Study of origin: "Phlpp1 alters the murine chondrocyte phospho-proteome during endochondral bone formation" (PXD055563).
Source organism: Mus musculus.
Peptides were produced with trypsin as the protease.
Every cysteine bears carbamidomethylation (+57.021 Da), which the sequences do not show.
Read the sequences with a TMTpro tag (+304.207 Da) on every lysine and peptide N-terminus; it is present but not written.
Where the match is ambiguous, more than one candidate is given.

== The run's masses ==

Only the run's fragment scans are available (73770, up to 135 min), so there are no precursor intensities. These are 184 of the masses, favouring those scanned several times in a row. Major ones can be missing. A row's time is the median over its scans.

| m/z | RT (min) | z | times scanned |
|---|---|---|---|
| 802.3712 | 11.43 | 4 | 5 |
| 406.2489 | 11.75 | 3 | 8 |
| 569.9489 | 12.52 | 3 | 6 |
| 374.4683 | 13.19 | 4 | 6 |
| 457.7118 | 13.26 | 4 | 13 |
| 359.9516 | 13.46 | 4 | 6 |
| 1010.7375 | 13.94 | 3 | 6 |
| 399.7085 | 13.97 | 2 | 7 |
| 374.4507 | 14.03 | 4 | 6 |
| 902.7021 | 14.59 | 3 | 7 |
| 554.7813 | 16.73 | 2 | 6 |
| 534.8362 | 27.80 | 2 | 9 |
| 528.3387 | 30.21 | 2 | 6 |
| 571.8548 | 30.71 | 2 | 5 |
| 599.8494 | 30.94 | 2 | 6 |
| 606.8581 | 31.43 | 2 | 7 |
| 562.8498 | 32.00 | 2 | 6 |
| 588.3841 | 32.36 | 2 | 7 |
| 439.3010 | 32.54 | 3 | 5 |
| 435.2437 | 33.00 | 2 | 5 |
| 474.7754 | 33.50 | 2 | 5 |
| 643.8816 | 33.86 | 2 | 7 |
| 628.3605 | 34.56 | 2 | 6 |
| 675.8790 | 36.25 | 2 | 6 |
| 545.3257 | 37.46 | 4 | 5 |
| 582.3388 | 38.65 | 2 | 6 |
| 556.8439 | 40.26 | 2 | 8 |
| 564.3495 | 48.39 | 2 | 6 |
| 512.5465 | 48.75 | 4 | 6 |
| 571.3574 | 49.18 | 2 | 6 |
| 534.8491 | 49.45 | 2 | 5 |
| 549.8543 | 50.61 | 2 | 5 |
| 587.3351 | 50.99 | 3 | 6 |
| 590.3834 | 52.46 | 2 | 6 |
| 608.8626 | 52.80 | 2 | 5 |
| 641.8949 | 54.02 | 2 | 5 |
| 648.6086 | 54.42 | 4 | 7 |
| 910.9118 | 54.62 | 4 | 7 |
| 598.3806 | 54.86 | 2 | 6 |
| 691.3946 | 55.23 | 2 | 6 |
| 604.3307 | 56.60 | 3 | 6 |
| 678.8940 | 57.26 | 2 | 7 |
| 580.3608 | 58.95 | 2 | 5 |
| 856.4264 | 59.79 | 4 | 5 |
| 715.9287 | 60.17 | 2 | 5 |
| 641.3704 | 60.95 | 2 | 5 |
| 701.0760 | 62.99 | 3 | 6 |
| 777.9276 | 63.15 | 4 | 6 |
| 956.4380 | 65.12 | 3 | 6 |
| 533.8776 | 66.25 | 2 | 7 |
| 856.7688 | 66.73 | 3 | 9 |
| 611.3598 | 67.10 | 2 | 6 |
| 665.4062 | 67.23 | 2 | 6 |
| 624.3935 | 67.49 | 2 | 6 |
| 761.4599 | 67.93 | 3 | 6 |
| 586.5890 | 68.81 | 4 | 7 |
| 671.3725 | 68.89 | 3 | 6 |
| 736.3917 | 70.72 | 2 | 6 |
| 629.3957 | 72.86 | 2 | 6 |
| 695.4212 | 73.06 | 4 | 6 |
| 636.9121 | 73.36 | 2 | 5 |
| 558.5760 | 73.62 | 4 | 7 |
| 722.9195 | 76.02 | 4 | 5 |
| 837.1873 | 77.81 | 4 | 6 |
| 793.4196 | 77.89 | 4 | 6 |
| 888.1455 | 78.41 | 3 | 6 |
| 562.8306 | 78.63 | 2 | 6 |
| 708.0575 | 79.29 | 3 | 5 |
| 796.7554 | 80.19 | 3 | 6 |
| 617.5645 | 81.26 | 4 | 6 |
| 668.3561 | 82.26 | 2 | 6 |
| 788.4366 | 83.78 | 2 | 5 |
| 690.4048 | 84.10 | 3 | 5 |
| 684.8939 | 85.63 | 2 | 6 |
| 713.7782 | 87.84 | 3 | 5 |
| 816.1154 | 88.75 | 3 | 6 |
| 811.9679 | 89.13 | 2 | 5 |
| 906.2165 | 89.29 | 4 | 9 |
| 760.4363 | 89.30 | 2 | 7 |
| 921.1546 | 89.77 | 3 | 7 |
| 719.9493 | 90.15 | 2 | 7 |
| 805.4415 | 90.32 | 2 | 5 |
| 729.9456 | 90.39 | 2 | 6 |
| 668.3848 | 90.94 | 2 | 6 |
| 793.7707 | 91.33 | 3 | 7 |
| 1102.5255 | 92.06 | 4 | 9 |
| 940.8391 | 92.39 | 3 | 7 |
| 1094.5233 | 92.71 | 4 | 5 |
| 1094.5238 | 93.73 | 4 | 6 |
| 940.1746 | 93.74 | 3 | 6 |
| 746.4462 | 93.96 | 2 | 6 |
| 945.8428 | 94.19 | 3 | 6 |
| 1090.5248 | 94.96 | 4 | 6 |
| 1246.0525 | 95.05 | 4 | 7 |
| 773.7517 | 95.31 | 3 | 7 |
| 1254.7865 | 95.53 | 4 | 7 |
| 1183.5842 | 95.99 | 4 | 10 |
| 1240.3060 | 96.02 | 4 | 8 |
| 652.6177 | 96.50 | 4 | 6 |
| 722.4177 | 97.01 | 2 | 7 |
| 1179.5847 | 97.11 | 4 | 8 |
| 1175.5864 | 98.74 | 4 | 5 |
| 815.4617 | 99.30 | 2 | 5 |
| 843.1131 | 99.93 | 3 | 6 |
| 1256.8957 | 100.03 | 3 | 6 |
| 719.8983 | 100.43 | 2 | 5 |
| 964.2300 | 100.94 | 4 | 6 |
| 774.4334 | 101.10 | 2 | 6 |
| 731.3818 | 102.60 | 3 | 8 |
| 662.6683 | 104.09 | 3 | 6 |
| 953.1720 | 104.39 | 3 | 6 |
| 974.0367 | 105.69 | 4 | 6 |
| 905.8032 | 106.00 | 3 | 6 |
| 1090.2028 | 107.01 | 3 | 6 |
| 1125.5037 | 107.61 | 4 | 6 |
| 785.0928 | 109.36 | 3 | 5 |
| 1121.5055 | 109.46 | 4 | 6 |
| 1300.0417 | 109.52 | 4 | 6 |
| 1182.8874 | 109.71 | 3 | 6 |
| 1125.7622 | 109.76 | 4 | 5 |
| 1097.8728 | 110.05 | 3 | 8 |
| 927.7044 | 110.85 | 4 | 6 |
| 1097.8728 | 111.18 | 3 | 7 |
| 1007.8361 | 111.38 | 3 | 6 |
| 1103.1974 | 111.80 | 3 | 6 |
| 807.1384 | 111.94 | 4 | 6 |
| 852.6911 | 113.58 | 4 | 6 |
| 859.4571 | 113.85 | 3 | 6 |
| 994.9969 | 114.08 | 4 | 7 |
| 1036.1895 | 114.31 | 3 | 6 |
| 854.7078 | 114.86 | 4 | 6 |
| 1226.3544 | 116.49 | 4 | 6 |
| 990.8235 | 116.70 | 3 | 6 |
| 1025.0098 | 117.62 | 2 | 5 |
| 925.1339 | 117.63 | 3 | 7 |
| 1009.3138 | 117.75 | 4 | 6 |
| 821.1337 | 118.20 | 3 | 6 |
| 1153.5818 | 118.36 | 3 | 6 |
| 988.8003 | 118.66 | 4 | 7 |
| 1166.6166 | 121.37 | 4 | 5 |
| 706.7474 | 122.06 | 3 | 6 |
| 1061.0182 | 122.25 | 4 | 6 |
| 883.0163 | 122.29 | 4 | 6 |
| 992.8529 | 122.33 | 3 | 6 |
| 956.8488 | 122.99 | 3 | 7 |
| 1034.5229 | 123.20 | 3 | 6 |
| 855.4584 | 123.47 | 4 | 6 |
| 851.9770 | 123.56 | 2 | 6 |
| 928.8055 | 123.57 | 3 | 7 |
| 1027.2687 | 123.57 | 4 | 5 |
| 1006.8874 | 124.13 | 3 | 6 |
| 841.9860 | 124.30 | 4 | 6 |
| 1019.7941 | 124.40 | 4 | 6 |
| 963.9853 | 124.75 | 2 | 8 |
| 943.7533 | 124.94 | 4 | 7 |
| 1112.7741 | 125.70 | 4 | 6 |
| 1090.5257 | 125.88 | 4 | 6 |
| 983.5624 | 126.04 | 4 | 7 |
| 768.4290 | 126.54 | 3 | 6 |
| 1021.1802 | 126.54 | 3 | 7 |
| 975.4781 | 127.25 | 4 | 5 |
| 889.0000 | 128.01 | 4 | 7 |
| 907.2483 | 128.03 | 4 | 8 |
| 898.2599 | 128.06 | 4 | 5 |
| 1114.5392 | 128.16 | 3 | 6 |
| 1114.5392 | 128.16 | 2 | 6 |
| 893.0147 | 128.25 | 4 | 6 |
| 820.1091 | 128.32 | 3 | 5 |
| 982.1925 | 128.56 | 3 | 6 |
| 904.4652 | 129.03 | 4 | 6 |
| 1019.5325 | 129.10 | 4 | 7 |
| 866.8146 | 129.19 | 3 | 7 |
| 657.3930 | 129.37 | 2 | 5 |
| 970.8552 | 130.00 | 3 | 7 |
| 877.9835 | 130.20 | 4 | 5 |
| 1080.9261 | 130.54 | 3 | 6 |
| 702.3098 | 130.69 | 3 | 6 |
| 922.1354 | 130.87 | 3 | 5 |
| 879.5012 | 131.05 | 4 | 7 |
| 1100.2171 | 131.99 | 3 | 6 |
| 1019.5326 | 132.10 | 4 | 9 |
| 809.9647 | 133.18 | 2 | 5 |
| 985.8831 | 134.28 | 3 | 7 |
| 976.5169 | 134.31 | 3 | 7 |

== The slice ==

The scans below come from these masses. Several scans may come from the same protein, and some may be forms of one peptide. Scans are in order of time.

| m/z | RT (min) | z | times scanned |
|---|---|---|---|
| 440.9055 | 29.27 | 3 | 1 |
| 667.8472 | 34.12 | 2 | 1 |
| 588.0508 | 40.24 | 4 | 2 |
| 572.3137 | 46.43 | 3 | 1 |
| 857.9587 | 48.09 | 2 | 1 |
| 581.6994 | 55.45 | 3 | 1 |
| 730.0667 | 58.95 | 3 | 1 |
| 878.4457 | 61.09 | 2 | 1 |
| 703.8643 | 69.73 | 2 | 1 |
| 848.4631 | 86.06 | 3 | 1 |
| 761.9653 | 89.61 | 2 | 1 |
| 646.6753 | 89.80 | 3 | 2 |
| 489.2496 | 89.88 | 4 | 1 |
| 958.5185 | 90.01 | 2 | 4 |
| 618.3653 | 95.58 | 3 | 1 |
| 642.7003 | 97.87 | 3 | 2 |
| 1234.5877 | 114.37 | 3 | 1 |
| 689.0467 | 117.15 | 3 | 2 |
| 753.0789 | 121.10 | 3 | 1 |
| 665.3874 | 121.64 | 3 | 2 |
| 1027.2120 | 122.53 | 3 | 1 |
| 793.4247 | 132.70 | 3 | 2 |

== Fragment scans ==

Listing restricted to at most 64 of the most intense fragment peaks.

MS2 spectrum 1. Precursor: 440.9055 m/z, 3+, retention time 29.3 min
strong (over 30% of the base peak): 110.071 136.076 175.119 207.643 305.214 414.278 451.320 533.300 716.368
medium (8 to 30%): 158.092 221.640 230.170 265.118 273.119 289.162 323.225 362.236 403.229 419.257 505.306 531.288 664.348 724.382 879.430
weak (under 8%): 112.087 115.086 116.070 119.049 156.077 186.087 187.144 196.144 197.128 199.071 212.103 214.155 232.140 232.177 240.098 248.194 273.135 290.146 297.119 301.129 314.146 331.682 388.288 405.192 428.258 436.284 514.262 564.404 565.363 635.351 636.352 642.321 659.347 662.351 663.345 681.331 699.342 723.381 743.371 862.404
Assigned peaks:
y1 175.119
y2 290.146
y3 403.229
y4 531.288
y5 659.347
y6 716.368
y7 879.430
b1 2+ 221.640
b3 662.351
b3 2+ 331.682
y1-NH3 158.092
y2-NH3 273.119
y4-NH3 514.262
y5-NH3 642.321
y6-NH3 699.342
y7-NH3 862.404
a1 414.278
int. GQ 186.087
int. GQQ 314.146
imm H 110.071
imm R-NH3 112.087
imm Y 136.076
intact tag 305.214
Match: HYGQQIDR - secure
Source protein: Zinc phosphodiesterase ELAC protein 2 (Elac2, Q80Y81)

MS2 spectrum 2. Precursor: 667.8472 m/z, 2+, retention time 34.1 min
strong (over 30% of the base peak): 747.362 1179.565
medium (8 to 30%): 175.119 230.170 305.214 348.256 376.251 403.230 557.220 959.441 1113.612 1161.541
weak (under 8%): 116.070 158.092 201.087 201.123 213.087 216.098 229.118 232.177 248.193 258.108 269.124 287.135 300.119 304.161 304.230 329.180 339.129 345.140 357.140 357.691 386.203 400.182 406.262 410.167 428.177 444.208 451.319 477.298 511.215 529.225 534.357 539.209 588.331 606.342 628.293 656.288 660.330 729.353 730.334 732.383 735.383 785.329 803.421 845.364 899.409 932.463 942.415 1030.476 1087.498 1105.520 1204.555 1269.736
Assigned peaks:
y1 175.119
y2 304.161
y3 403.230
y6 660.330
y7 747.362
y9 959.441
b1 376.251
b3 588.331
b5 732.383
b6 803.421
b7 932.463
y1-NH3 158.092
y2-NH3 287.135
y3-NH3 386.203
y7-H2O 729.353
y7-NH3 730.334
y8-NH3 845.364
y9-NH3 942.415
a1 348.256
int. SGA 216.098
int. GAE 258.108
int. PDS 300.119
int. SGAE 345.140
int. PDSG 357.140
int. PDSGA 428.177
int. PDSGAE 557.220
intact tag 305.214
Match: APDSGAEVER - secure
Source protein: Microtubule-associated protein 1A (Map1a, Q9QYR6)

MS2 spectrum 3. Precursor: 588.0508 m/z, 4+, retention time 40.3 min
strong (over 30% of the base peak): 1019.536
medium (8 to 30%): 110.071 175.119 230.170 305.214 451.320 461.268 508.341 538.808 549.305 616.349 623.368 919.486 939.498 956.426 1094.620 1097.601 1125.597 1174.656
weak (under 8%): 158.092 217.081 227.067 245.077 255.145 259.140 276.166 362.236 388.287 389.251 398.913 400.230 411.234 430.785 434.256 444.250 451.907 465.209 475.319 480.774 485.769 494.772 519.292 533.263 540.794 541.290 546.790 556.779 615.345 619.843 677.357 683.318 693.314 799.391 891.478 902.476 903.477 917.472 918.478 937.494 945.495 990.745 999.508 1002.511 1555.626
Assigned peaks:
y1 451.320
y2 508.341
y3 623.368
b1 434.256
b5 2+ 444.250
b6 2+ 494.772
b7 1125.597
b8 2+ 619.843
b9 2+ 677.357
b9 3+ 451.907
b11 2+ 799.391
b11 3+ 533.263
b6-H2O 2+ 485.769
a7 1097.601
int. PETH 465.209
imm H 110.071
intact tag 305.214
Match: EARPETHLDEDEDGK - secure
Source protein: DNA (cytosine-5)-methyltransferase 1 (Dnmt1, P13864)

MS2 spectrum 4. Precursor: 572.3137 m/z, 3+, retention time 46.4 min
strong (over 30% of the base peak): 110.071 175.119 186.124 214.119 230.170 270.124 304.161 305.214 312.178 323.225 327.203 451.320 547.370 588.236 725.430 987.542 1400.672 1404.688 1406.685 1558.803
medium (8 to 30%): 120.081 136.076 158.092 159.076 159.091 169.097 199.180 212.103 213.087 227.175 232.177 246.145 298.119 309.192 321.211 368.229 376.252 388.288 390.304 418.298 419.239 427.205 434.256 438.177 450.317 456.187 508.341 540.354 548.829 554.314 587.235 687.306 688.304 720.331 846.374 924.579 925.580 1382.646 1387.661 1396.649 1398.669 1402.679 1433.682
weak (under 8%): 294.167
Assigned peaks:
y1 175.119
y2 304.161
y5 720.331
b1 434.256
b4 2+ 548.829
y1-NH3 158.092
imm W 159.091
intact tag 305.214
Match: EKETWEER - probable
Source protein: Microtubule-associated protein 1A (Map1a, Q9QYR6)

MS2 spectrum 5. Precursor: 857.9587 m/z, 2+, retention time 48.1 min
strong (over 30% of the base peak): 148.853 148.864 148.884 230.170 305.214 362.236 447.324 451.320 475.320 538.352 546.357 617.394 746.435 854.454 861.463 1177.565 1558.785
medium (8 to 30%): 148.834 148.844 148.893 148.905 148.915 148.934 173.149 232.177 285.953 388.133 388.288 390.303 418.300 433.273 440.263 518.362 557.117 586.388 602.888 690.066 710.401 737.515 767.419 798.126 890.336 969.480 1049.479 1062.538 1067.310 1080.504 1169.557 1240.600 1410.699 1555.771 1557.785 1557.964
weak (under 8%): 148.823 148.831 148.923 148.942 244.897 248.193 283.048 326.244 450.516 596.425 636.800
Assigned peaks:
y1 451.320
y2 538.352
y4 710.401
y5 767.419
y6 854.454
y7 969.480
y9 1169.557
y10 1240.600
b1 362.236
b2 475.320
b3 546.357
b4 617.394
b5 746.435
b6 861.463
b9 1062.538
b10 1177.565
y8-H2O 1080.504
a2 447.324
a3 518.362
intact tag 305.214
Match: GLAAEDSGGDSK - secure
Source protein: N-alpha-acetyltransferase 10 (Naa10, Q9QY36)

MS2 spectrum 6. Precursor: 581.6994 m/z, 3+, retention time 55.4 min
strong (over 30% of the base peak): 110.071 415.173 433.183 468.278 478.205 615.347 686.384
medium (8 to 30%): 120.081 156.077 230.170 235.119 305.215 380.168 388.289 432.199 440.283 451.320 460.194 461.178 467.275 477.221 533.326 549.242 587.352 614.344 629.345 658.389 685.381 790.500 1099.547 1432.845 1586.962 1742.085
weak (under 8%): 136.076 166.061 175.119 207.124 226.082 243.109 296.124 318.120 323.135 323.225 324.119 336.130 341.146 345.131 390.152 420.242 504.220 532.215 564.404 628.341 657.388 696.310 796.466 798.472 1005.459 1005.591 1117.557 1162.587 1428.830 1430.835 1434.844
Assigned peaks:
y1 451.320
y2 564.404
y4 790.500
b1 420.242
intact tag 305.215
Match: DTKPELK - probable
Source protein: Microtubule-associated protein 1A (Map1a, Q9QYR6)

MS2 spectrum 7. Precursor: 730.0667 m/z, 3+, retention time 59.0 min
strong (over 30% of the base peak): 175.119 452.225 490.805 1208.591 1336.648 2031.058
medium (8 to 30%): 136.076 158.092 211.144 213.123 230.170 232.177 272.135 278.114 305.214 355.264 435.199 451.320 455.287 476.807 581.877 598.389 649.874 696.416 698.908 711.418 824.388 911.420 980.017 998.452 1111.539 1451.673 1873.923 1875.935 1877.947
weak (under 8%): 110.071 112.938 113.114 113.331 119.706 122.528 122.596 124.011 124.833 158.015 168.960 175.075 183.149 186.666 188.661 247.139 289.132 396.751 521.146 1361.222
Assigned peaks:
y1 175.119
y3 452.225
y7 824.388
y8 911.420
y9 998.452
y10 1111.539
y11 1208.591
y13 1336.648
y14 1451.673
b3 2+ 455.287
b4 2+ 490.805
b9 2+ 711.418
y1-NH3 158.092
y2-NH3 272.135
y3-NH3 435.199
int. PL-CO 183.149
int. PL 211.144
int. YN 278.114
imm Y 136.076
intact tag 305.214
Match: KDGAPLSSGISDYNR - secure
Source protein: Protein sidekick-2 (Sdk2, Q6V4S5)

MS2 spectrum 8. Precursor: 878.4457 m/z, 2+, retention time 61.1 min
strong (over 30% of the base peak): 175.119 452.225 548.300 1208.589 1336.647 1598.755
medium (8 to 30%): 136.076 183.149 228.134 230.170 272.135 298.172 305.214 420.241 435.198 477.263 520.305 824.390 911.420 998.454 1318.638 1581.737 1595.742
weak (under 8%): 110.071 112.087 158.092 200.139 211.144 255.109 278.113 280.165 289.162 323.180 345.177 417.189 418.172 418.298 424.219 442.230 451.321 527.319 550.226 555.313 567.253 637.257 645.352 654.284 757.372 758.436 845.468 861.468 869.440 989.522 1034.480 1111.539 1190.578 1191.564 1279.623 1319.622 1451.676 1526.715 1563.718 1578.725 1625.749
Relative to scan 7, the neutral mass is about 432.30 Da lighter. Shared peaks include that scan's y1, y3, y7, y8, y9, y10, y11 and y13.
Assigned peaks:
y1 175.119
y2 289.162
y3 452.225
y4 567.253
y5 654.284
y7 824.390
y8 911.420
y9 998.454
y10 1111.539
y11 1208.589
y12 1279.623
y13 1336.647
b1 420.241
b2 477.263
b3 548.300
b4 645.352
b5 758.436
b6 845.468
b8 989.522
y1-NH3 158.092
y2-NH3 272.135
y3-NH3 435.198
y4-NH3 550.226
y5-NH3 637.257
y11-H2O 1190.578
y11-NH3 1191.564
y13-H2O 1318.638
y13-NH3 1319.622
a3 520.305
p-H2O 2+ 869.440
int. PL-CO 183.149
int. PL 211.144
int. YN 278.113
int. LSSG 345.177
int. PLSSG 442.230
int. PLSSGI 555.313
imm R-NH3 112.087
imm Y 136.076
intact tag 305.214
Match: DGAPLSSGISDYNR - secure
Source protein: Protein sidekick-2 (Sdk2, Q6V4S5)

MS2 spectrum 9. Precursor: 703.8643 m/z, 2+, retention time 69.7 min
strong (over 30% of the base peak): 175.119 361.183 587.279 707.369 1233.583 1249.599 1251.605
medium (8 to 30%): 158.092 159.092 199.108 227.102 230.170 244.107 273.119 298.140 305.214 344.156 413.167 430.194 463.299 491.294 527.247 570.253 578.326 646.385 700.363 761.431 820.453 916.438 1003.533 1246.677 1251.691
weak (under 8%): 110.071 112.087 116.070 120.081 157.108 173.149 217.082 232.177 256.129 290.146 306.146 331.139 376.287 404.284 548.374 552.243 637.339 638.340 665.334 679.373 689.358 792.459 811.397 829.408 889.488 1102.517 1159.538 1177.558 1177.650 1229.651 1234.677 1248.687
Assigned peaks:
y1 175.119
y2 290.146
y3 361.183
y5 587.279
y6 700.363
y7 829.408
y8 916.438
b1 491.294
b2 578.326
b3 707.369
b4 820.453
y1-H2O 157.108
y1-NH3 158.092
y2-NH3 273.119
y3-NH3 344.156
y5-NH3 570.253
y7-H2O 811.397
b3-H2O 689.358
a1 463.299
a3 679.373
a4 792.459
int. PE-CO 199.108
int. SE 217.082
int. PE 227.102
int. PEA 298.140
int. PEAD 413.167
imm R-NH3 112.087
imm W 159.092
intact tag 305.214
Match: WSEIPEADR - secure
Source protein: Protein sidekick-2 (Sdk2, Q6V4S5)

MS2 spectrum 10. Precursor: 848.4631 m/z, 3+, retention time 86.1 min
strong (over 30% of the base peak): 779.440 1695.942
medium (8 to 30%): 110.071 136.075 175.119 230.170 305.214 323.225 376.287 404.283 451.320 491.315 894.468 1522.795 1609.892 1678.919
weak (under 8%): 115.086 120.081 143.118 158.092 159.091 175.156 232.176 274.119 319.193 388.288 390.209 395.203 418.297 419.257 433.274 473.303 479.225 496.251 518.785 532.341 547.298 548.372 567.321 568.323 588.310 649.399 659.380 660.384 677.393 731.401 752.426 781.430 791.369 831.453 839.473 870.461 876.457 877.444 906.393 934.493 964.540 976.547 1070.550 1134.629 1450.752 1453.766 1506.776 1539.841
Assigned peaks:
y1 175.119
y3 395.203
y4 496.251
y7 779.440
y8 894.468
y12 1609.892
y16 2+ 1070.550
b1 404.283
b2 491.315
b3 677.393
b5 934.493
y1-NH3 158.092
y4-NH3 479.225
y8-H2O 876.457
y8-NH3 877.444
b2-H2O 473.303
b3-H2O 659.380
a1 376.287
a3 649.399
int. SW 274.119
int. PGEKN(deam) 831.453
imm Y 136.075
imm W 159.091
intact tag 305.214
Match: VSWQEPGEKN(deam)GILTGYR - secure
Source protein: Protein sidekick-2 (Sdk2, Q6V4S5)

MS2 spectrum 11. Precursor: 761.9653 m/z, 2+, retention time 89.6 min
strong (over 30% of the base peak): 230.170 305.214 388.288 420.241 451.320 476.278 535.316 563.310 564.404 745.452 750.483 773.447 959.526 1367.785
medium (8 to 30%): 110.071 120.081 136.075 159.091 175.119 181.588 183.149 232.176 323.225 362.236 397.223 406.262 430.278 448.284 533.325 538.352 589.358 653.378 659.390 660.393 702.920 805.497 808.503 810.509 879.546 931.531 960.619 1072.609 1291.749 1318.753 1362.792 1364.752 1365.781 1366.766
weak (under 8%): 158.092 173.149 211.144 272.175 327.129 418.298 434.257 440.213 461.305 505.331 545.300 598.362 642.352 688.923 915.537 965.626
Assigned peaks:
y1 451.320
y2 564.404
y3 750.483
y5 960.619
b1 362.236
b2 476.278
b3 563.310
b5 773.447
b6 959.526
b7 1072.609
b3-H2O 545.300
b4-H2O 642.352
a2 448.284
a3 535.316
a5 745.452
a6 931.531
int. PLW 397.223
imm W 159.091
intact tag 305.214
Match: GNSPLWLK - secure
Source protein: Protein sidekick-2 (Sdk2, Q6V4S5)
Another precursor seems to contribute: DIKPDNLLLDSK, 3+, precursor 761.80. Ions: b2 533.325, y2 538.352, y3 653.378, y5 879.546, b3 965.626, b6 1291.749, y9 1318.753

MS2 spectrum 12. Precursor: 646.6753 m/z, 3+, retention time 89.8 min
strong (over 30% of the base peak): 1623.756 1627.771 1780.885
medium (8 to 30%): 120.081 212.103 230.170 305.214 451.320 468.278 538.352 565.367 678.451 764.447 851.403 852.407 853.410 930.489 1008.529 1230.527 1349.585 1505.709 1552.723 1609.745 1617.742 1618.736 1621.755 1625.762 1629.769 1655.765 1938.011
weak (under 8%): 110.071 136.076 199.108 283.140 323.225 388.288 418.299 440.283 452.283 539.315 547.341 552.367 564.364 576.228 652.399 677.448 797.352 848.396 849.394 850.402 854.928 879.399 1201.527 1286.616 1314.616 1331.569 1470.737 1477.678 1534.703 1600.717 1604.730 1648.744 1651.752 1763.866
Assigned peaks:
y1 451.320
y2 552.367
y6 1008.529
y8 1286.616
y10 1470.737
b1 468.278
b2 539.315
b3 652.399
b5 930.489
a1 440.283
p 1938.011
imm F 120.081
imm Y 136.076
intact tag 305.214
Match: YALYDASFETK with a sodium ion in place of a proton (+21.982 Da) (unlocalised) - uncertain
Source protein: Destrin (Dstn, Q9R0P5), if the peptide is right

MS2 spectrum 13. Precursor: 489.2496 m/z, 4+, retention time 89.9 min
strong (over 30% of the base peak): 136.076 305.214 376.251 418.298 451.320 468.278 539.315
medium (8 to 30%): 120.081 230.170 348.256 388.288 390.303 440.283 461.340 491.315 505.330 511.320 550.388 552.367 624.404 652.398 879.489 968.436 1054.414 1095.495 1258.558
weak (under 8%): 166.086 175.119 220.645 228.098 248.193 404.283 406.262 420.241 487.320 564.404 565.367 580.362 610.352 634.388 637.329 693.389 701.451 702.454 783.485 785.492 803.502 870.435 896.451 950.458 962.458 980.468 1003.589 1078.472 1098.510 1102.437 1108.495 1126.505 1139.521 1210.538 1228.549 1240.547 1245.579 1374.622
Assigned peaks:
y1 451.320
y2 552.367
y7 1139.521
b1 468.278
b2 539.315
b3 652.398
b5 968.436
b7 1126.505
b3-H2O 634.388
b7-H2O 1108.495
a1 440.283
a2 511.320
a3 624.404
a7 1098.510
imm F 120.081
imm Y 136.076
intact tag 305.214
Match: YALYDASFETK and a calcium ion in place of two protons (+37.947 Da), position not fixed by the fragments - probable
Source protein: Destrin (Dstn, Q9R0P5)

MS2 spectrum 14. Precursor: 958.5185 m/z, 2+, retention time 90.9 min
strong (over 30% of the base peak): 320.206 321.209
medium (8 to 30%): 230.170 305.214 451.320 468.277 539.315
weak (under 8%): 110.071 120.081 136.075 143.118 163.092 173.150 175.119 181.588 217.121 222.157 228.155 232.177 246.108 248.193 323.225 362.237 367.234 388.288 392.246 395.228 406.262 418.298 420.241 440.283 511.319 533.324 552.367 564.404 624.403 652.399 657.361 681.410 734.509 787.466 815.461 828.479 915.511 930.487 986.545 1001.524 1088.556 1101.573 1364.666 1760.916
Compared with scan 13, the neutral mass is about 37.95 Da lighter. The peaks in common include that scan's b1, b2, b3, y1 and y2. Moved by the same mass: scan 13's b5 to 930.487, b7 to 1088.556, y7 to 1101.573.
Assigned peaks:
y1 451.320
y2 552.367
y3 681.410
y4 828.479
y5 915.511
y6 986.545
y7 1101.573
b1 468.277
b2 539.315
b3 652.399
b4 815.461
b5 930.487
b6 1001.524
b7 1088.556
b9 1364.666
a1 440.283
a2 511.319
a3 624.403
a4 787.466
imm F 120.081
imm Y 136.075
intact tag 305.214
Match: YALYDASFETK - secure
Source protein: Destrin (Dstn, Q9R0P5)

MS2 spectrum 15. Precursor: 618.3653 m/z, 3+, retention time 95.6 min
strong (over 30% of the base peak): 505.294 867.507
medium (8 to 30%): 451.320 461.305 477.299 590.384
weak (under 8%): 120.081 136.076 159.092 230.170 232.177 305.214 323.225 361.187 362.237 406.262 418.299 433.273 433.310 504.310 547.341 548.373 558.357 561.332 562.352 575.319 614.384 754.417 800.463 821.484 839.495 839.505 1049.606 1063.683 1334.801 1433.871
Assigned peaks:
y1 451.320
y2 614.384
y3 800.463
b1 362.237
b2 461.305
b3 558.357
b6 839.495
b6-H2O 821.484
a2 433.310
imm Y 136.076
imm W 159.092
intact tag 305.214
Match: GVPPPSITWYK - secure
Source protein: Protein sidekick-2 (Sdk2, Q6V4S5)

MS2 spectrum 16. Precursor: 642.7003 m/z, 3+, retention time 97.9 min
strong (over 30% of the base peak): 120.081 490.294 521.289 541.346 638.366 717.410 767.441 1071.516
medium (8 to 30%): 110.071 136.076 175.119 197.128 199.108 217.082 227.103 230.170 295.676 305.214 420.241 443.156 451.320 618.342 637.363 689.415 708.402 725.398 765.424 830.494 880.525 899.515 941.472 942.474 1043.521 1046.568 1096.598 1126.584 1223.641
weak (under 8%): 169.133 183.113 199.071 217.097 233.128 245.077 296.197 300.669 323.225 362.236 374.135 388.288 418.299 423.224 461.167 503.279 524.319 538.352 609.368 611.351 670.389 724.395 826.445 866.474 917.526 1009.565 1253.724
Assigned peaks:
y1 175.119
y5 541.346
y6 670.389
y7 767.441
y8 880.525
y9 1009.565
y10 1096.598
b1 420.241
b2 521.289
b3 618.342
b4 717.410
b5 830.494
b6 917.526
b7 1046.568
y5-NH3 524.319
b2-H2O 503.279
b6-H2O 899.515
a4 689.415
int. PV-CO 169.133
int. PV 197.128
int. SE-H2O 199.071
int. TP 199.108
int. SE 217.082
int. PE 227.103
int. PVV 296.197
int. PEPV 423.224
intact tag 305.214
Match: DTPVLSELPEPVVAR - secure
Source protein: Adipocyte enhancer-binding protein 1 (Aebp1, Q640N1)

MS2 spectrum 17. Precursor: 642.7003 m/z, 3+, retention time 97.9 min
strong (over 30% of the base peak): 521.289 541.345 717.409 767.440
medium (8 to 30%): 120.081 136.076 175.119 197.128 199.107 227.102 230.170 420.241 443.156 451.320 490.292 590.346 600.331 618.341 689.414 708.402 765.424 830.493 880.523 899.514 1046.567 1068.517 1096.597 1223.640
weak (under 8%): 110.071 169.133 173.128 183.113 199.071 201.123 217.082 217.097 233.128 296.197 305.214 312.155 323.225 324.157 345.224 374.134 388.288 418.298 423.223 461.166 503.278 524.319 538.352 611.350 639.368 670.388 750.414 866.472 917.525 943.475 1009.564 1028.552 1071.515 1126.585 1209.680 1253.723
The same precursor as scan 16 and at about the same time. Shared peaks include scan 16's b7, y1, y5, y6, y7, y8, y9 and y10.
Assigned peaks:
y1 175.119
y3 345.224
y5 541.345
y6 670.388
y7 767.440
y8 880.523
y9 1009.564
y10 1096.597
y11 1209.680
b1 420.241
b2 521.289
b3 618.341
b4 717.409
b5 830.493
b6 917.525
b7 1046.567
y5-NH3 524.319
y7-NH3 750.414
b2-H2O 503.278
b3-H2O 600.331
b6-H2O 899.514
b7-H2O 1028.552
a3 590.346
a4 689.414
int. PV-CO 169.133
int. LS-CO 173.128
int. LS-H2O 183.113
int. PV 197.128
int. SE-H2O 199.071
int. TP 199.107
int. LS 201.123
int. SE 217.082
int. PE 227.102
int. PVV 296.197
int. PEP 324.157
int. PEPV 423.223
int. PVLSEL 639.368
intact tag 305.214
Match: DTPVLSELPEPVVAR - secure
Source protein: Adipocyte enhancer-binding protein 1 (Aebp1, Q640N1)

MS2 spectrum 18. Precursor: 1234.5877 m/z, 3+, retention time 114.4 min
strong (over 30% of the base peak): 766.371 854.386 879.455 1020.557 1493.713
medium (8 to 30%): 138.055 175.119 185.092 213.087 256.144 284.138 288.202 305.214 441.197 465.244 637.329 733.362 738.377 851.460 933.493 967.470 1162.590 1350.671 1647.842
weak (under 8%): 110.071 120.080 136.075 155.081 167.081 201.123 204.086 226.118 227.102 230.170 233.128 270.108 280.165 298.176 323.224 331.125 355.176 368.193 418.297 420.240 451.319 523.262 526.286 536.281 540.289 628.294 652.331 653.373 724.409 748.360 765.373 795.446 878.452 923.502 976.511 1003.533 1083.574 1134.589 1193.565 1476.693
Assigned peaks:
y1 175.119
y7 933.493
y12 1493.713
b1 420.240
b3 652.331
b5 854.386
b6 967.470
b8 1193.565
y8-NH3 2+ 523.262
y12-NH3 1476.693
int. PLS-H2O 280.165
int. PLS 298.176
int. NSE 331.125
imm F 120.080
imm Y 136.075
intact tag 305.214
Match: DTMSDLPEIQN(deam)GASNSEIPYNGEPLSWFQR as its M+1 isotope - favoured / DTMSDLPEIQNGASN(deam)SEIPYNGEPLSWFQR as its M+1 isotope - outside chance
Source protein: DNA (cytosine-5)-methyltransferase 1 (Dnmt1, P13864)

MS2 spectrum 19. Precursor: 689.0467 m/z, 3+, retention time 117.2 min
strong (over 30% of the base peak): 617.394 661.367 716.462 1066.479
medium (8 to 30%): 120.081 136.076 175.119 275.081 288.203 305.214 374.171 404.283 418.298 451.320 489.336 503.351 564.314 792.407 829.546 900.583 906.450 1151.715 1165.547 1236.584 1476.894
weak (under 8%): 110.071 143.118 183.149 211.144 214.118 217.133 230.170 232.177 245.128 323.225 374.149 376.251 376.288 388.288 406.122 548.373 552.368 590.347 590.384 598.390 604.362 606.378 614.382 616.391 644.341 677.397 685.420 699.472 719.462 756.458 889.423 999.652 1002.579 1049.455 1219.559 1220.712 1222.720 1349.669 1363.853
Assigned peaks:
y1 175.119
y2 288.203
y4 564.314
y5 661.367
y6 792.407
y7 906.450
y8 1066.479
y9 1165.547
y10 1236.584
y11 1349.669
b1 404.283
b2 503.351
b3 617.394
b4 716.462
b5 829.546
b6 900.583
b7 999.652
y5-NH3 644.341
y7-NH3 889.423
y8-NH3 1049.455
y10-NH3 1219.559
a1 376.288
int. VN 214.118
int. PF-CO 217.133
int. PF 245.128
int. CN 275.081
int. VCN 374.149
int. PFE 374.171
int. CNM 406.122
imm F 120.081
intact tag 305.214
Match: VVNVLAVCNMPFEIR - secure
Source protein: TATA box-binding protein-like 1 (Tbpl1, P62340)

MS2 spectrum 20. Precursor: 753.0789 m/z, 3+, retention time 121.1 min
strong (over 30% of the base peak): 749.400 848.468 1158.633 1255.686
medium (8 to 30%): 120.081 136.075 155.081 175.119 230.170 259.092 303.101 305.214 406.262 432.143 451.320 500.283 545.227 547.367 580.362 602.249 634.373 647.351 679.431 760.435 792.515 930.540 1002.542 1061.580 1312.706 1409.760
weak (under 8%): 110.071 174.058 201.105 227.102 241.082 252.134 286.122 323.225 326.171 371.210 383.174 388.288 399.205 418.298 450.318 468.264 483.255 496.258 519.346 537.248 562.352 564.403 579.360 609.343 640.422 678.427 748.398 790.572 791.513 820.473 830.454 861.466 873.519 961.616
Assigned peaks:
y1 175.119
y4 500.283
y5 647.351
y6 760.435
y7 873.519
y8 930.540
y9 1061.580
y10 1158.633
y11 1255.686
y12 1312.706
y13 1409.760
b1 406.262
b2 519.346
b3 634.373
b4 749.400
b5 848.468
b7 1002.542
y4-NH3 483.255
b5-H2O 830.454
a5 820.473
int. PG 155.081
int. PE 227.102
int. PGP 252.134
int. PMG 286.122
int. PEV 326.171
int. GPPM 383.174
int. PMGI 399.205
int. PPMGI 496.258
int. PGPPMG 537.248
int. PPMGIL 609.343
imm F 120.081
intact tag 305.214
Match: TLDDVPGPPMGILFPEVR - secure
Source protein: Protein sidekick-2 (Sdk2, Q6V4S5)

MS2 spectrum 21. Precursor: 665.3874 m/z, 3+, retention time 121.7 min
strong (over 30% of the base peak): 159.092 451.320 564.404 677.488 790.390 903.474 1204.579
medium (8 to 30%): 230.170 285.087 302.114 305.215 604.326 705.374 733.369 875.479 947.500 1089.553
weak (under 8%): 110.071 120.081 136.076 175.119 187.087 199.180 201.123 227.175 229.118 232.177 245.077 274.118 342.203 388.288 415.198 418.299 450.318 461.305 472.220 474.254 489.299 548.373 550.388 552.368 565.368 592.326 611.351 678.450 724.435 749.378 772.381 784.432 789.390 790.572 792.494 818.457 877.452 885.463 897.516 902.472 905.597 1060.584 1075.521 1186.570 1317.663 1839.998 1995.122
Assigned peaks:
y1 451.320
y2 564.404
y3 677.488
y4 790.572
y5 905.597
b2 489.299
b3 604.326
b4 733.369
b5 790.390
b6 903.474
b7 1089.553
b8 1204.579
b9 1317.663
b5-H2O 772.381
b6-H2O 885.463
b8-H2O 1186.570
a2 461.305
a4 705.374
a6 875.479
int. IL-CO 199.180
int. DI-CO 201.123
int. IL 227.175
int. DI 229.118
int. DE 245.077
int. WD-CO 274.118
int. WD 302.114
int. DIL 342.203
int. LWD 415.198
int. GLWD 472.220
imm W 159.092
intact tag 305.215
Match: PSDEGLWDILIK - secure
Source protein: Protein sidekick-2 (Sdk2, Q6V4S5)

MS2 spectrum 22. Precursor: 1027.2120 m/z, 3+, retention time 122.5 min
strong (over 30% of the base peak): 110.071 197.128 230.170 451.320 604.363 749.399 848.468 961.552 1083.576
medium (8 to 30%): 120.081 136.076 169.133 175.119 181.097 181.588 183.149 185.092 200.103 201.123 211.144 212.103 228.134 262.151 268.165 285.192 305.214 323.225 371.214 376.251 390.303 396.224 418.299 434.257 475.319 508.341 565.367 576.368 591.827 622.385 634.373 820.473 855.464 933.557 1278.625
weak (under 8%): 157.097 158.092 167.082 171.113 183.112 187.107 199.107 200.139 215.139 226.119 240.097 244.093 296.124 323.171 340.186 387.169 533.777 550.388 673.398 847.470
Assigned peaks:
y1 451.320
y2 508.341
y3 622.385
y9 1278.625
b1 434.257
b3 634.373
b4 749.399
b5 848.468
b6 961.552
a5 820.473
a6 933.557
int. PVA 268.165
int. PVAQ 396.224
intact tag 305.214
Match: ESLDVIPVAQLLSMPSDQDNNGK as its M+1 isotope - probable / ESLDVIPVAQ(deam)LLSMPSDQDNNGK - outside chance
Source protein: Osteopontin (Spp1, P10923)

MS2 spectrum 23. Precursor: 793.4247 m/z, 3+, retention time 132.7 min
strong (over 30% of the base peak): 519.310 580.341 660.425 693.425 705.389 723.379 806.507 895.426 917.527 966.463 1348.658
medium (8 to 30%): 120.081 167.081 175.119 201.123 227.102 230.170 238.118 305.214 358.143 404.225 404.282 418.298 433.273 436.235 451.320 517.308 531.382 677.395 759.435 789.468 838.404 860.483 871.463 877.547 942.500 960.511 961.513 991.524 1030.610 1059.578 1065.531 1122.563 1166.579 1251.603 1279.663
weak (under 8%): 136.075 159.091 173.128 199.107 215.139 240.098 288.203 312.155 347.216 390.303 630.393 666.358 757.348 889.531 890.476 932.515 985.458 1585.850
Assigned peaks:
y1 175.119
y4 404.225
y5 517.308
y6 630.393
y7 759.435
y8 860.483
y9 991.524
y10 1122.563
y11 1251.603
y12 1348.658
b1 418.298
b2 531.382
b3 660.425
b4 789.468
b5 917.527
b6 1030.610
a1 390.303
a5 889.531
int. PEM 358.143
intact tag 305.214
Match: LLEEQLPEMMTELLASAR - secure
Source protein: CBP80/20-dependent translation initiation factor (Ctif, Q6PEE2)

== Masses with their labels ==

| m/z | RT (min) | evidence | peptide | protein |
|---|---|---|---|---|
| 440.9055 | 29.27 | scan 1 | HYGQQIDR | Elac2 |
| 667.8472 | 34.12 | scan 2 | APDSGAEVER | Map1a |
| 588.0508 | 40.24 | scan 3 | EARPETHLDEDEDGK | Dnmt1 |
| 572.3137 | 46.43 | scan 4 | EKETWEER | Map1a |
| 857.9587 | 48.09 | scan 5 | GLAAEDSGGDSK | Naa10 |
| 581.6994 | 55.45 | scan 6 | DTKPELK | Map1a |
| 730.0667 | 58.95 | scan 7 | KDGAPLSSGISDYNR | Sdk2 |
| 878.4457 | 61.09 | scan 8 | DGAPLSSGISDYNR | Sdk2 |
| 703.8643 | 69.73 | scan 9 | WSEIPEADR | Sdk2 |
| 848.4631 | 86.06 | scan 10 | VSWQEPGEKN(deam)GILTGYR | Sdk2 |
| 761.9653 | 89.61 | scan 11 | GNSPLWLK | Sdk2 |
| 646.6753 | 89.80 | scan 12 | YALYDASFETK, carrying a sodium ion in place of a proton (+21.982 Da) at an undetermined site (only a guess) | Dstn, if the peptide is right |
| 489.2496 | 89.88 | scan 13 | YALYDASFETK plus a calcium ion in place of two protons (+37.947 Da), site not determined | Dstn |
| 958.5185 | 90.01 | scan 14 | YALYDASFETK | Dstn |
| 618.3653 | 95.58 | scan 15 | GVPPPSITWYK | Sdk2 |
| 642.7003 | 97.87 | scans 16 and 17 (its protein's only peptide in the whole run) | DTPVLSELPEPVVAR | Aebp1 (rests on one peptide) |
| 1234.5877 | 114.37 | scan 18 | DTMSDLPEIQN(deam)GASNSEIPYNGEPLSWFQR as its M+1 isotope (uncertain) | Dnmt1 |
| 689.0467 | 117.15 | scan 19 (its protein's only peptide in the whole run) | VVNVLAVCNMPFEIR | Tbpl1 (rests on one peptide) |
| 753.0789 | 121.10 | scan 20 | TLDDVPGPPMGILFPEVR | Sdk2 |
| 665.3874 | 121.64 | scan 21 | PSDEGLWDILIK | Sdk2 |
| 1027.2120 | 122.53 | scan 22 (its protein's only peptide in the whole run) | ESLDVIPVAQLLSMPSDQDNNGK as its M+1 isotope | Spp1 (rests on one peptide) |
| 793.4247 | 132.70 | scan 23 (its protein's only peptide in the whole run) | LLEEQLPEMMTELLASAR | Ctif (rests on one peptide) |

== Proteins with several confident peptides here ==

- Scans 2, 4 and 6: 3 peptides of Microtubule-associated protein 1A (Map1a, Q9QYR6). These scans cover residues 451-457 and 608-625 of its 2776 residues.
- Scans 3 and 18: 2 peptides of DNA (cytosine-5)-methyltransferase 1 (Dnmt1, P13864). These scans cover residues 261-275 and 1372-1401 of its 1620 residues.
- Scans 7, 8, 9, 10, 11, 15, 20 and 21: 8 peptides of Protein sidekick-2 (Sdk2, Q6V4S5). These scans cover residues 257-271, 338-348, 917-933, 1224-1232, 1300-1317, 1784-1791 and 1867-1878 of its 2176 residues.